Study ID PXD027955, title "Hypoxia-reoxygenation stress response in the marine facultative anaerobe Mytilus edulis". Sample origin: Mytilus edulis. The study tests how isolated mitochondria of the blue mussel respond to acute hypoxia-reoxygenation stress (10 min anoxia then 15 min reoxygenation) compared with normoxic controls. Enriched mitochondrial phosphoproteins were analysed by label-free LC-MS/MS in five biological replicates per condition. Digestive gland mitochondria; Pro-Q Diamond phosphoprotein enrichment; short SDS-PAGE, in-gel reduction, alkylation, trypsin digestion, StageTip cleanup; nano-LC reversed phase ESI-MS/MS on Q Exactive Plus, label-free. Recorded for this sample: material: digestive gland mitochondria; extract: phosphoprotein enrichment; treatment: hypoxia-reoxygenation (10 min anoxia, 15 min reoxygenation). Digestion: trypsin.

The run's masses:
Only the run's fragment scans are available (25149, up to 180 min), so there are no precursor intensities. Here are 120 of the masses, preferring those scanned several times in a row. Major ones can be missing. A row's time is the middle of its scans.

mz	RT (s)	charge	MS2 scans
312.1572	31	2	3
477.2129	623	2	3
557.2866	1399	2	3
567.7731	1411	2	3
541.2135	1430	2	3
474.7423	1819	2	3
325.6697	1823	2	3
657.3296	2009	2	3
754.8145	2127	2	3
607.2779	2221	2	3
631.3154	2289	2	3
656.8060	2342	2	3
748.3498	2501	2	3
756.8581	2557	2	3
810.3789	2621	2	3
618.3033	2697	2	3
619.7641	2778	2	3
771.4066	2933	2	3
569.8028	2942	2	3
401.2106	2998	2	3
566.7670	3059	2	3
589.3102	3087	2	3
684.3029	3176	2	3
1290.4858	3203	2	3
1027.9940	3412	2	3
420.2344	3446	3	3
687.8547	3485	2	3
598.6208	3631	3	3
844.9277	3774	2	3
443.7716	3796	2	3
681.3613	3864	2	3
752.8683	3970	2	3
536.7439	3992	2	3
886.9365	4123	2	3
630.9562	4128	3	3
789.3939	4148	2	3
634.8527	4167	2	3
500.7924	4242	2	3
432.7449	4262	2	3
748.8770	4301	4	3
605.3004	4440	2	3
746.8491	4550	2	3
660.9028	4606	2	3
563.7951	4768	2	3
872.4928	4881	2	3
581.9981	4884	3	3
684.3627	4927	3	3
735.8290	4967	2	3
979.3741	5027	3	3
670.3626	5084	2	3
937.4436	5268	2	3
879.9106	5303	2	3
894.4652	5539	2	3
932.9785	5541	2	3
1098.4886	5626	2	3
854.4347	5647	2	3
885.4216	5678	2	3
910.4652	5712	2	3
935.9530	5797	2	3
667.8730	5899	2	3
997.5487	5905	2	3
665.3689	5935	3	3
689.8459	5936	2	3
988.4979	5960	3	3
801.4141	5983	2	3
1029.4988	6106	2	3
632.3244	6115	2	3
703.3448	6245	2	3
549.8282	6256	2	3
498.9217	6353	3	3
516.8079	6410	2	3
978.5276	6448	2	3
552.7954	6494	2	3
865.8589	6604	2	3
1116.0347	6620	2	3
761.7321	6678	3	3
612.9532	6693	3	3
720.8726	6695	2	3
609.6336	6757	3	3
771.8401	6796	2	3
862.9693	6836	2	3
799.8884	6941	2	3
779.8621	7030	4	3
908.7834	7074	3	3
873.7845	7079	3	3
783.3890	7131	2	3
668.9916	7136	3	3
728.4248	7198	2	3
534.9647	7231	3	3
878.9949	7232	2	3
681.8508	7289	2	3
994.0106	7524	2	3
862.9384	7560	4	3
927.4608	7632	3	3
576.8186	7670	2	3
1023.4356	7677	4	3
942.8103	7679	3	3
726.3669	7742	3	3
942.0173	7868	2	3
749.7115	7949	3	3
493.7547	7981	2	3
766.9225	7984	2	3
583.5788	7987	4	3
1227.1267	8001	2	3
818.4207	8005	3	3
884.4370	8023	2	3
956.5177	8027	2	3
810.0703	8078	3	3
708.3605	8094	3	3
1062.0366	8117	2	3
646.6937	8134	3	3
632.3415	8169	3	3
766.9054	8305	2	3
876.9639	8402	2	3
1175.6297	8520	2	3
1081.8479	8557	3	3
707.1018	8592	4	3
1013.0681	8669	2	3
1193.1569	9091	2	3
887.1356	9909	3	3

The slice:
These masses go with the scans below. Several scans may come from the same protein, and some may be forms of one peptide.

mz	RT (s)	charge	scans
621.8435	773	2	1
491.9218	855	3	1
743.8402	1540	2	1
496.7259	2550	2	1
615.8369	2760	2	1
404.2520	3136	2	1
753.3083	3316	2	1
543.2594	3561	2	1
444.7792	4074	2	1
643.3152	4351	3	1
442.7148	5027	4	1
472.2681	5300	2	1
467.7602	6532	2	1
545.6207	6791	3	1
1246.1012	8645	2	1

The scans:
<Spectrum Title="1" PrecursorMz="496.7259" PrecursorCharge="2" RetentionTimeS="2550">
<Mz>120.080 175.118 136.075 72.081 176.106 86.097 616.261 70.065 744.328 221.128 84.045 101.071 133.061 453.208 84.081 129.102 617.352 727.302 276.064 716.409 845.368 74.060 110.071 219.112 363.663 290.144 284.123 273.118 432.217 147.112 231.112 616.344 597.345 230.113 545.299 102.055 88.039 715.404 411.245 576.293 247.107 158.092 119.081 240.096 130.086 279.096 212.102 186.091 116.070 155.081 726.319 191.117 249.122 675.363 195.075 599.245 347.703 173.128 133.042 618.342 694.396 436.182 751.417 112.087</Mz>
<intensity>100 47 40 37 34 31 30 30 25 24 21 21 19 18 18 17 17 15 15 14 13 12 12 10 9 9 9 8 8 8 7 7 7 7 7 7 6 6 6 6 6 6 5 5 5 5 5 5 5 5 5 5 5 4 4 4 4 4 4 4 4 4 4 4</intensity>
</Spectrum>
Peak assignments: {"imm. F": 120.080, "y1": 175.118, "imm. Y": 136.075, "y5": 744.328, "a2": 221.128, "imm. Q-NH3": 84.045, "imm. Q": 101.071, "y3": 453.208, "y5-NH3": 727.302, "y6": 845.368, "imm. T": 74.060, "y5-H2O²⁺": 363.663, "y2": 290.144, "y2-NH3": 273.118, "b2-H2O": 231.112, "int TQ": 230.113, "imm. D": 88.039, "y1-NH3": 158.092, "int YD": 279.096, "int TQ-H2O": 212.102, "y5-H2O": 726.319, "b2": 249.122, "y4-NH3": 599.245, "y3-NH3": 436.182, "imm. R-NH3": 112.087}
Best hit: FTQYYDR [very high]
Source protein: IPO5 (MEDL_68270, A0A8S3VRB9)

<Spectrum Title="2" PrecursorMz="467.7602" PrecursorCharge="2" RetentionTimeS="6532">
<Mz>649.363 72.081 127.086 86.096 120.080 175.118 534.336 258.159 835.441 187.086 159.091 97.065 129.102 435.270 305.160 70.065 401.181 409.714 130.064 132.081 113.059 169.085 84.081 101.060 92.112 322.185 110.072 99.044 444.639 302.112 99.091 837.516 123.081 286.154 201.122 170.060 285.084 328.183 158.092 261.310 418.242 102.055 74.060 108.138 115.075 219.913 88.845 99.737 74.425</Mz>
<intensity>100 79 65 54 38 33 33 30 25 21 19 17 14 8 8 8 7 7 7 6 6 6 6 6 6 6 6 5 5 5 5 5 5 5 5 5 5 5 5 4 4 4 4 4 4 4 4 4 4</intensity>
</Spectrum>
Peak assignments: {"y5": 649.363, "imm. V": 72.081, "imm. L/I": 86.096, "imm. F": 120.080, "y1": 175.118, "y4": 534.336, "a2": 258.159, "y6": 835.441, "imm. W": 159.091, "y3": 435.270, "y2-NH3": 305.160, "b3": 401.181, "y6-NH3²⁺": 409.714, "y2": 322.185, "int WD": 302.112, "b2": 286.154, "int DVL": 328.183, "y1-NH3": 158.092, "y3-NH3": 418.242}
Best hit: VWDVLFR [very high]
Source protein: TROVE2 (MEDL_38761, A0A8S3SX78)

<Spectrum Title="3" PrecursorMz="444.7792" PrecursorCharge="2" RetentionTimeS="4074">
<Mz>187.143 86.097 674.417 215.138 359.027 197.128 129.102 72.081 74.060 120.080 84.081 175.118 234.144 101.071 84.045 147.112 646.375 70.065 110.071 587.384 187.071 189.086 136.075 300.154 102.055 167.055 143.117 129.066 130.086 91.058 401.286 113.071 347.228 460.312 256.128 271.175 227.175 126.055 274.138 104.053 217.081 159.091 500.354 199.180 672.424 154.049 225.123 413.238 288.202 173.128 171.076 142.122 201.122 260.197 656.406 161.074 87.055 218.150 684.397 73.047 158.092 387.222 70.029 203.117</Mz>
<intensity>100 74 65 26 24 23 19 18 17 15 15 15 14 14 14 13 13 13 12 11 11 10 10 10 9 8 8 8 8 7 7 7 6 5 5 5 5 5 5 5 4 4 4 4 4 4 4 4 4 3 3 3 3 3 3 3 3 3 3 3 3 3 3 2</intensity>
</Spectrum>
Peak assignments: {"a2": 187.143, "imm. L/I": 86.097, "y6": 674.417, "b2": 215.138, "b2-H2O": 197.128, "imm. V": 72.081, "a1": 74.060, "y1": 175.118, "y5": 587.384, "y3": 401.286, "int SSV-H2O": 256.128, "y2-NH3": 271.175, "int LL": 227.175, "int SSV": 274.138, "y4": 500.354, "int LL-CO": 199.180, "y2": 288.202, "int LS-CO": 173.128, "int LS": 201.122, "y6-H2O": 656.406, "y1-NH3": 158.092, "int LSSV": 387.222}
Best hit: TLSSVLLR [very high]
Source protein: IPO5 (MEDL_68270, A0A8S3VRB9)

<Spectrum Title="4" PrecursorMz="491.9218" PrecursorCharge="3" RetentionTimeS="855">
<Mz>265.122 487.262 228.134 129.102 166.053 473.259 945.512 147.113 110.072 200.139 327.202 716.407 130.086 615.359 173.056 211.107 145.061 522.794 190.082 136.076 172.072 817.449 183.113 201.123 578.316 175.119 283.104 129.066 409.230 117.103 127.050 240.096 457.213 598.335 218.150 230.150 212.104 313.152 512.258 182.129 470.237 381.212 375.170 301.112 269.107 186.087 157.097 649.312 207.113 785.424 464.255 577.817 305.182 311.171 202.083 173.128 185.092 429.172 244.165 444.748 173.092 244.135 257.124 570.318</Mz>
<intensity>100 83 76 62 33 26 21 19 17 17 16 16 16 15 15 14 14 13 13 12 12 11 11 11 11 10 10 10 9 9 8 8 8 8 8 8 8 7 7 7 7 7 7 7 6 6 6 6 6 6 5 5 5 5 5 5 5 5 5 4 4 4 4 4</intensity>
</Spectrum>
Peak assignments: {"y4": 487.262, "int VGA": 228.134, "y9²⁺": 473.259, "y9": 945.512, "int TKP": 327.202, "y6": 716.407, "y5": 615.359, "b2": 173.056, "a2": 145.061, "y10²⁺": 522.794, "y7": 817.449, "y11-H2O²⁺ 13C": 578.316, "y1": 175.119, "b3-H2O": 283.104, "y7²⁺": 409.230, "y5-NH3": 598.335, "int PTN": 313.152, "y4-NH3": 470.237, "b3": 301.112, "y9-H2O²⁺": 464.255, "y11-H2O²⁺": 577.817, "b4": 429.172, "y8²⁺": 444.748, "y4²⁺": 244.135}
Best hit: DGQQVGATTKPTNR via the M+1 peak [very high]
Source protein: Microtubule-associated protein RP/EB family member 1 (MEDL_23786, A0A8S3RY54)

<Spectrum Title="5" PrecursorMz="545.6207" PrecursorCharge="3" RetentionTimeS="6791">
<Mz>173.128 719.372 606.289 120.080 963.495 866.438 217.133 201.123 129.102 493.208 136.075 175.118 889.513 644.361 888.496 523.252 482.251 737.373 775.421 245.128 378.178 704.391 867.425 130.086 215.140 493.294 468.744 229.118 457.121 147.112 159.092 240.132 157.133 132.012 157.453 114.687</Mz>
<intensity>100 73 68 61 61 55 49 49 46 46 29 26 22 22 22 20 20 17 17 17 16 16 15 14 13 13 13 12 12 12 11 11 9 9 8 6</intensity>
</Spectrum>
Peak assignments: {"y6": 719.372, "y5": 606.289, "imm. F": 120.080, "y8": 963.495, "y7": 866.438, "int PF-CO": 217.133, "y2-NH3": 201.123, "y1-H2O": 129.102, "y4": 493.208, "y8²⁺": 482.251, "int PF": 245.128, "y3": 378.178, "y1-NH3": 130.086, "int ID": 229.118, "y1": 147.112, "a2": 157.133}
Best hit: IAASESLPFLIDC[Carbamidomethyl]AK [very high]
Source protein: IPO5 (MEDL_68270, A0A8S3VRB9)

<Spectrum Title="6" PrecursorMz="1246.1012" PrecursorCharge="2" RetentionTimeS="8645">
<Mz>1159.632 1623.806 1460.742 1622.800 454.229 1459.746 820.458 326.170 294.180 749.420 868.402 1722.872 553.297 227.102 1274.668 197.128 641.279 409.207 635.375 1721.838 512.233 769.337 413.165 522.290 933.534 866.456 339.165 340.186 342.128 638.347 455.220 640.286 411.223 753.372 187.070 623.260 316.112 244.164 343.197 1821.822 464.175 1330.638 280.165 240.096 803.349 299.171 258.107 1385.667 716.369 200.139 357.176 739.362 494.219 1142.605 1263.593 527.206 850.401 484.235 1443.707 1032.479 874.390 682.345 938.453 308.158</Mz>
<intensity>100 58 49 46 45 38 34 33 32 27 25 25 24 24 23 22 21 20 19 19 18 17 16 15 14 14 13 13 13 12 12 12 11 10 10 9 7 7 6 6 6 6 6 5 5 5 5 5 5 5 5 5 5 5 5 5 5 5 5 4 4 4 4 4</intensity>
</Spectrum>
Peak assignments: {"y10": 1159.632, "y14 13C": 1623.806, "y13 13C": 1460.742, "y14": 1622.800, "int PVEQ": 454.229, "y13": 1459.746, "y7": 820.458, "int EPV": 326.170, "y2": 294.180, "y6": 749.420, "b8": 868.402, "int PVEQV": 553.297, "int EP": 227.102, "y11": 1274.668, "int PV": 197.128, "b6": 641.279, "y3": 409.207, "y5": 635.375, "b5": 512.233, "b7": 769.337, "b4": 413.165, "y4": 522.290, "y8": 933.534, "int VEQ-H2O": 339.165, "int PEI": 340.186, "int DEP": 342.128, "int PEIANL": 638.347, "int PEIA": 411.223, "b2": 187.070, "b6-H2O": 623.260, "b3": 316.112, "int YGQD": 464.175, "int EQ-H2O": 240.096, "int IAN": 299.171, "int EQ": 258.107, "int VEQ": 357.176, "b5-H2O": 494.219, "y10-NH3": 1142.605, "a5": 484.235, "int EPV-H2O": 308.158}
Best hit: ADEPVEQVYGQDPEIANLLDFK via the M+1 peak [low]; else ADEPVEQVYGQ[Deamidated]DPEIANLLDFK [very low]
Source protein: MRPS22 (MEDL_51162, A0A8S3U5S4)

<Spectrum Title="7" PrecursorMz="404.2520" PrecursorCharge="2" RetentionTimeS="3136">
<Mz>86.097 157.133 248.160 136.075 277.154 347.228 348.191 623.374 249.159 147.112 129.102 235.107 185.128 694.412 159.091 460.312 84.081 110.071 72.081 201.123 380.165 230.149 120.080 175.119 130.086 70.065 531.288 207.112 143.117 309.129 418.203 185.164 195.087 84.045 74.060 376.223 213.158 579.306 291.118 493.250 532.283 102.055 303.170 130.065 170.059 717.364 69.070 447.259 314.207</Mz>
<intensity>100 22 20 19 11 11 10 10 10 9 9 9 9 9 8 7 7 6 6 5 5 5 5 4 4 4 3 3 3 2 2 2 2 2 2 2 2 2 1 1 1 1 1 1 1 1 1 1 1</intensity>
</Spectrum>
Peak assignments: {"imm. L/I": 86.097, "a2": 157.133, "y2": 248.160, "imm. Y": 136.075, "int YL": 277.154, "y3": 347.228, "b3": 348.191, "y5": 623.374, "int YL-CO": 249.159, "y1": 147.112, "y1-H2O": 129.102, "int AY": 235.107, "b2": 185.128, "y6": 694.412, "y4": 460.312, "imm. K-NH3": 84.081, "imm. V": 72.081, "int VT": 201.123, "y2-H2O": 230.149, "y1-NH3": 130.086, "int AY-CO": 207.112, "int LV-CO": 185.164, "imm. T": 74.060, "int YLV": 376.223, "int LV": 213.158, "int AYLV": 447.259, "int LVT": 314.207}
Best hit: LAYLVTK [very high]
Source protein: TROVE2 (MEDL_38761, A0A8S3SX78)

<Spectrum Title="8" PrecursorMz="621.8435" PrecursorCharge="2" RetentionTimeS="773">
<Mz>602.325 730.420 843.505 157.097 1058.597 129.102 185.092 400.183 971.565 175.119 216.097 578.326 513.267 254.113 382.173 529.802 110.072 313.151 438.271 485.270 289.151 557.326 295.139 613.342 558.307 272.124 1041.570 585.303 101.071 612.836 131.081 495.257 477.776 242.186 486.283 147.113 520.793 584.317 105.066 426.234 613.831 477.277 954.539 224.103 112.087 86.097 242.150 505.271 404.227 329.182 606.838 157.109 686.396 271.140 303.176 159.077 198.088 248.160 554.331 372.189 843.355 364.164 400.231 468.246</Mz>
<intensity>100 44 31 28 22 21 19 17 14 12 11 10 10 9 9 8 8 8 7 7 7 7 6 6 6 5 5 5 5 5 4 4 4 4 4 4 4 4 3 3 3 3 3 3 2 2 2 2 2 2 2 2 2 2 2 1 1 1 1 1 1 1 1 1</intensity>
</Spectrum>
Peak assignments: {"y5": 602.325, "y6": 730.420, "y7": 843.505, "a2": 157.097, "y9": 1058.597, "b2": 185.092, "b4": 400.183, "y8": 971.565, "y1": 175.119, "int SQ": 216.097, "y10²⁺": 578.326, "b5": 513.267, "b3-H2O": 254.113, "b4-H2O": 382.173, "y9²⁺": 529.802, "int PSQ": 313.151, "a5": 485.270, "int PSQ-H2O": 295.139, "parent-H2O²⁺ 13C": 613.342, "b3": 272.124, "y9-NH3": 1041.570, "y5-NH3": 585.303, "imm. Q": 101.071, "parent-H2O²⁺": 612.836, "b5-H2O": 495.257, "y8-NH3²⁺": 477.776, "int LK": 242.186, "y8²⁺": 486.283, "y9-H2O²⁺": 520.793, "y5-H2O": 584.317, "int PSQL": 426.234, "y8-H2O²⁺": 477.277, "y8-NH3": 954.539, "imm. R-NH3": 112.087, "imm. L/I": 86.097, "int QL": 242.150, "y4": 505.271, "y3": 404.227, "int SQL": 329.182, "y1-H2O": 157.109, "y2": 303.176, "int SQ-H2O": 198.088, "int PSQLK": 554.331, "a4": 372.189}
Best hit: SPSQLKPTTQR [very high]
Source protein: Microtubule-associated protein RP/EB family member 1 (MEDL_23786, A0A8S3RY54)

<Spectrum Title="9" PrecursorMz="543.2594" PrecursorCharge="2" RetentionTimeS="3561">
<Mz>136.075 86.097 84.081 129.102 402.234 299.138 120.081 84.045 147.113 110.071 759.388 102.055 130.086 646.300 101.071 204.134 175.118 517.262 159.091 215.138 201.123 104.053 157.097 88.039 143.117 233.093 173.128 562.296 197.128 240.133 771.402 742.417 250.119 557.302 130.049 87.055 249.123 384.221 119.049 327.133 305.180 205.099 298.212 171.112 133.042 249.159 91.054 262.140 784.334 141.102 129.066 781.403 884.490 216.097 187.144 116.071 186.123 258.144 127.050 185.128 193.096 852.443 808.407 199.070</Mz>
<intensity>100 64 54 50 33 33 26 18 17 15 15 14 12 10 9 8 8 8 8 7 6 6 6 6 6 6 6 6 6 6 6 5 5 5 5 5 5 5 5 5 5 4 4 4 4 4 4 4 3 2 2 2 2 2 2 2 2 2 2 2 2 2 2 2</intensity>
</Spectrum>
Peak assignments: {"imm. Y": 136.075, "imm. L/I": 86.097, "imm. K-NH3": 84.081, "y1-H2O": 129.102, "y4": 402.234, "a2": 299.138, "imm. E-H2O": 84.045, "y1": 147.113, "y7": 759.388, "imm. E": 102.055, "y1-NH3": 130.086, "y6": 646.300, "y2": 204.134, "y5": 517.262, "imm. D": 88.039, "y4-H2O": 384.221, "b2": 327.133, "y3": 305.180, "y2-H2O": 186.123}
Best hit: YYIEDPTGK [very high]
Source protein: Glycosyltransferase 8 domain-containing protein 2,Glycosyltransferase 8 domain-containing protein 1 (MEDL_56391, A0A8S3UDD7)

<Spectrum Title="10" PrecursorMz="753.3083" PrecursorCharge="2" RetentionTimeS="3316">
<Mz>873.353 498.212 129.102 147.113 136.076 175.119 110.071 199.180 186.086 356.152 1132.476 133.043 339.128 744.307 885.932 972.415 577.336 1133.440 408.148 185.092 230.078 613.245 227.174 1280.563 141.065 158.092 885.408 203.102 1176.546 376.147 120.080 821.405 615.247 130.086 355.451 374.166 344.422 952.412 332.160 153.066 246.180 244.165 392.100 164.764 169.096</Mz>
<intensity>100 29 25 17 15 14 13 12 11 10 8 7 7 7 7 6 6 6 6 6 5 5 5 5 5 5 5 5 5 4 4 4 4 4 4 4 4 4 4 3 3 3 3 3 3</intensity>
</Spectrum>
Peak assignments: {"y6": 873.353, "y3": 498.212, "imm. Y": 136.076, "y1": 175.119, "b2": 186.086, "b4-H2O": 356.152, "imm. C(cam)": 133.043, "parent-H2O²⁺": 744.307, "y7": 972.415, "y4": 613.245, "a2": 158.092, "int PYD": 376.147, "b6-H2O": 615.247, "b4": 374.166}
Best hit: QGSTC[Carbamidomethyl]VPYDYC[Carbamidomethyl]R [very high]
Source protein: Neural-cadherin (MEDL_43753, A0A8S3TQ54)

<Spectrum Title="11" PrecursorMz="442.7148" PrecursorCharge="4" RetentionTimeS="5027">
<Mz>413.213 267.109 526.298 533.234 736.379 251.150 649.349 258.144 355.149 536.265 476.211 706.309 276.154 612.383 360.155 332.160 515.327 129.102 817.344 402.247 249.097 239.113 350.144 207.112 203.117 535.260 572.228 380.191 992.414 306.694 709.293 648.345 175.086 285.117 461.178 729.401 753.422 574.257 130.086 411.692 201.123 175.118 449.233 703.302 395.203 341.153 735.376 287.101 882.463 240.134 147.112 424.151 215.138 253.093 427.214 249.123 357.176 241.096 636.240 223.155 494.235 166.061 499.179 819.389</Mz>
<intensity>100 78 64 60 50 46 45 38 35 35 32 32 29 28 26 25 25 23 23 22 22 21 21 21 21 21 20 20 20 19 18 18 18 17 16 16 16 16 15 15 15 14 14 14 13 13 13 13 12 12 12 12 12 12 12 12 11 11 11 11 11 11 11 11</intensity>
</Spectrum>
Peak assignments: {"y3": 413.213, "y4": 526.298, "y2-H2O": 258.144, "int PDHLEN": 706.309, "y2": 276.154, "b3-CH4SO": 360.155, "y1-H2O": 129.102, "int PDH": 350.144, "y3²⁺": 207.112, "int HLE": 380.191, "b6-CH4SO": 709.293, "y6": 753.422, "y1-NH3": 130.086, "y3-H2O": 395.203, "y7": 882.463, "y1": 147.112, "b3": 424.151, "int LEN": 357.176, "int HLEN": 494.235}
Best hit: M[Oxidation]FEPDHLENILHEK [very high]
Source protein: MRPS22 (MEDL_51162, A0A8S3U5S4)

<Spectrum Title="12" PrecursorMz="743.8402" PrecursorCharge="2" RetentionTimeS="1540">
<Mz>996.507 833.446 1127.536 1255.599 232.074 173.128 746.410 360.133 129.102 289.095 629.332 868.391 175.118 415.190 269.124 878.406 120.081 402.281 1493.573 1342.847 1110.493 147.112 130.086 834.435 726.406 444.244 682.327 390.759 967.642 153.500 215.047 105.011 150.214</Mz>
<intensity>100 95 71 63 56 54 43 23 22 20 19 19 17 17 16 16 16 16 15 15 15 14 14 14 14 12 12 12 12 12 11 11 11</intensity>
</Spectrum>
Peak assignments: {"y8": 996.507, "y7": 833.446, "y9": 1127.536, "y10": 1255.599, "b2": 232.074, "y6": 746.410, "b3": 360.133, "y1-H2O": 129.102, "int C[Carbamidomethyl]Q": 289.095, "y3": 402.281, "y1": 147.112, "y1-NH3": 130.086}
Best hit: AC[Carbamidomethyl]QMYSTNEVRK [very high]
Source protein: MRPS22 (MEDL_51162, A0A8S3U5S4)

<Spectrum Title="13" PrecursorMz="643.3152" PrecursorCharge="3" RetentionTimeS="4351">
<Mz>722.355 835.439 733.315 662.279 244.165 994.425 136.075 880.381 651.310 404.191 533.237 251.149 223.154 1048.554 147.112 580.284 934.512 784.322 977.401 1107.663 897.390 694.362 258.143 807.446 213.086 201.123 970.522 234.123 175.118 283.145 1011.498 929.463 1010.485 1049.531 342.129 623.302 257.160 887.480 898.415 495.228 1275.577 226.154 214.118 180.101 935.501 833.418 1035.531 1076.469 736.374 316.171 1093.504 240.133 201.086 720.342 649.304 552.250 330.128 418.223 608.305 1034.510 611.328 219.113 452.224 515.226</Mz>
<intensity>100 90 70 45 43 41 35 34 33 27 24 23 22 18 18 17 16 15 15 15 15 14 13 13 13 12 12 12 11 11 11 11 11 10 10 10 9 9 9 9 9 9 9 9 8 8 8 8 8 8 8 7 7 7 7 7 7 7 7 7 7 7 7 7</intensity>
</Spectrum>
Peak assignments: {"b8": 722.355, "b9": 835.439, "y6": 733.315, "y5": 662.279, "y2": 244.165, "y8": 994.425, "y7": 880.381, "y3": 404.191, "y4": 533.237, "b11": 1048.554, "y1": 147.112, "b6": 580.284, "b10": 934.512, "y8-NH3": 977.401, "a8": 694.362, "a9": 807.446, "y2-H2O": 226.154, "int VN": 214.118, "y9-NH3": 1076.469, "y9": 1093.504, "int AE": 201.086, "int AEE": 330.128, "b9²⁺": 418.223, "int FA": 219.113, "b4": 452.224, "y4-H2O": 515.226}
Best hit: VQSHGAAALVNFAEEC[Carbamidomethyl]PK [very high]
Source protein: IPO5 (MEDL_68270, A0A8S3VRB9)

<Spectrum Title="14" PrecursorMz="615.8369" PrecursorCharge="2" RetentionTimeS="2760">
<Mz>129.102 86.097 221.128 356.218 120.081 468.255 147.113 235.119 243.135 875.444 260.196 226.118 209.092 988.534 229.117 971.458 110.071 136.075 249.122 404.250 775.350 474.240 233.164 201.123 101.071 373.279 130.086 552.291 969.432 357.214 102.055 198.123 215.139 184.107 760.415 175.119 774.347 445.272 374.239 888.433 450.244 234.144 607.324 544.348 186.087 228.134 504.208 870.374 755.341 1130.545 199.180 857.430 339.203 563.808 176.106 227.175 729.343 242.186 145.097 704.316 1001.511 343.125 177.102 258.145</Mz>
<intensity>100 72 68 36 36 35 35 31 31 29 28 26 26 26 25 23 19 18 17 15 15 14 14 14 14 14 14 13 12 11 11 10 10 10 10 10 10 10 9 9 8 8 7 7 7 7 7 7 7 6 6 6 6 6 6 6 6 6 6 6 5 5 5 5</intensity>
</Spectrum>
Peak assignments: {"y1-H2O": 129.102, "imm. L/I": 86.097, "y1": 147.113, "y8": 875.444, "y2": 260.196, "b2-NH3": 226.118, "y9": 988.534, "y1-NH3": 130.086, "y3-NH3": 357.214, "y7": 760.415, "y4": 445.272, "y3": 374.239, "parent-NH3²⁺": 607.324, "y5": 544.348, "b8": 857.430, "b3-NH3": 339.203, "y2-H2O": 242.186}
Best hit: NKIDTDVANLK [very high]
Source protein: MCUR1 (MEDL_67598, A0A8S3VM80)

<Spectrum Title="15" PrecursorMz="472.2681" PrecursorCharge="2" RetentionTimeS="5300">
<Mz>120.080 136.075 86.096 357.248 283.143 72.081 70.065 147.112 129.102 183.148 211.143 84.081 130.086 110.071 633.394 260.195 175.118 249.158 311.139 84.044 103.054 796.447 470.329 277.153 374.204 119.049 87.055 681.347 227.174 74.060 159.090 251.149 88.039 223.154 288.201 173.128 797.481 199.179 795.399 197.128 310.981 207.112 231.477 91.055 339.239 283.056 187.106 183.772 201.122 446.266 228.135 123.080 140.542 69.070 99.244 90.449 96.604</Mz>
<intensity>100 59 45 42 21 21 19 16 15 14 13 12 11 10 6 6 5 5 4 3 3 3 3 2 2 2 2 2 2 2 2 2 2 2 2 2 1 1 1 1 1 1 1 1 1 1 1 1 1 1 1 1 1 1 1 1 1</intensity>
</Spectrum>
Peak assignments: {"imm. F": 120.080, "imm. Y": 136.075, "imm. L/I": 86.096, "y3": 357.248, "a2": 283.143, "imm. P": 70.065, "y1": 147.112, "y1-H2O": 129.102, "int LP-CO": 183.148, "int LP": 211.143, "imm. K-NH3": 84.081, "y1-NH3": 130.086, "y5": 633.394, "y2": 260.195, "int YL-CO": 249.158, "b2": 311.139, "y6": 796.447, "y4": 470.329, "int YL": 277.153, "int YLP": 374.204, "y3-H2O": 339.239}
Best hit: FYYLPIK [very high]
Source protein: Neural-cadherin (MEDL_43753, A0A8S3TQ54)

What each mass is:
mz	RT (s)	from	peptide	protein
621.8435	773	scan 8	SPSQLKPTTQR	Microtubule-associated protein RP/EB family member 1 (A0A8S3RY54)
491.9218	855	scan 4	DGQQVGATTKPTNR via the M+1 peak	Microtubule-associated protein RP/EB family member 1 (A0A8S3RY54)
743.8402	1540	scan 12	AC[Carbamidomethyl]QMYSTNEVRK	MRPS22 (A0A8S3U5S4)
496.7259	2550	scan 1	FTQYYDR	IPO5 (A0A8S3VRB9)
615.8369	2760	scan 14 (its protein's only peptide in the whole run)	NKIDTDVANLK	MCUR1 (A0A8S3VM80) (rests on one peptide)
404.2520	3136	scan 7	LAYLVTK	TROVE2 (A0A8S3SX78)
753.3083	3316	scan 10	QGSTC[Carbamidomethyl]VPYDYC[Carbamidomethyl]R	Neural-cadherin (A0A8S3TQ54)
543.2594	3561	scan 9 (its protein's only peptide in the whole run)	YYIEDPTGK	Glycosyltransferase 8 domain-containing protein 2,Glycosyltransferase 8 domain-containing protein 1 (A0A8S3UDD7) (rests on one peptide)
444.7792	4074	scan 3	TLSSVLLR	IPO5 (A0A8S3VRB9)
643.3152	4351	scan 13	VQSHGAAALVNFAEEC[Carbamidomethyl]PK	IPO5 (A0A8S3VRB9)
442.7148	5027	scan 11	M[Oxidation]FEPDHLENILHEK	MRPS22 (A0A8S3U5S4)
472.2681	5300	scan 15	FYYLPIK	Neural-cadherin (A0A8S3TQ54)
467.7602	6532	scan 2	VWDVLFR	TROVE2 (A0A8S3SX78)
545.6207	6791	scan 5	IAASESLPFLIDC[Carbamidomethyl]AK	IPO5 (A0A8S3VRB9)
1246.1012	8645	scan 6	ADEPVEQVYGQDPEIANLLDFK via the M+1 peak (uncertain)	MRPS22 (A0A8S3U5S4)

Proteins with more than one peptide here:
- Scans 1, 3, 5 and 13: 4 peptides of IPO5 (MEDL_68270, A0A8S3VRB9). These scans cover residues 57-64, 455-472, 524-530 and 718-732 of its 1093 residues.
- Scans 2 and 7: 2 peptides of TROVE2 (MEDL_38761, A0A8S3SX78). These scans cover residues 122-128 and 226-232 of its 507 residues.
- Scans 4 and 8: 2 peptides of Microtubule-associated protein RP/EB family member 1 (MEDL_23786, A0A8S3RY54). These scans cover residues 334-347 and 370-380 of its 473 residues.
- Scans 6, 11 and 12: 3 peptides of MRPS22 (MEDL_51162, A0A8S3U5S4). These scans cover residues 54-75, 112-123 and 129-142 of its 321 residues.
- Scans 10 and 15: 2 peptides of Neural-cadherin (MEDL_43753, A0A8S3TQ54). These scans cover residues 110-116 and 911-922 of its 1120 residues.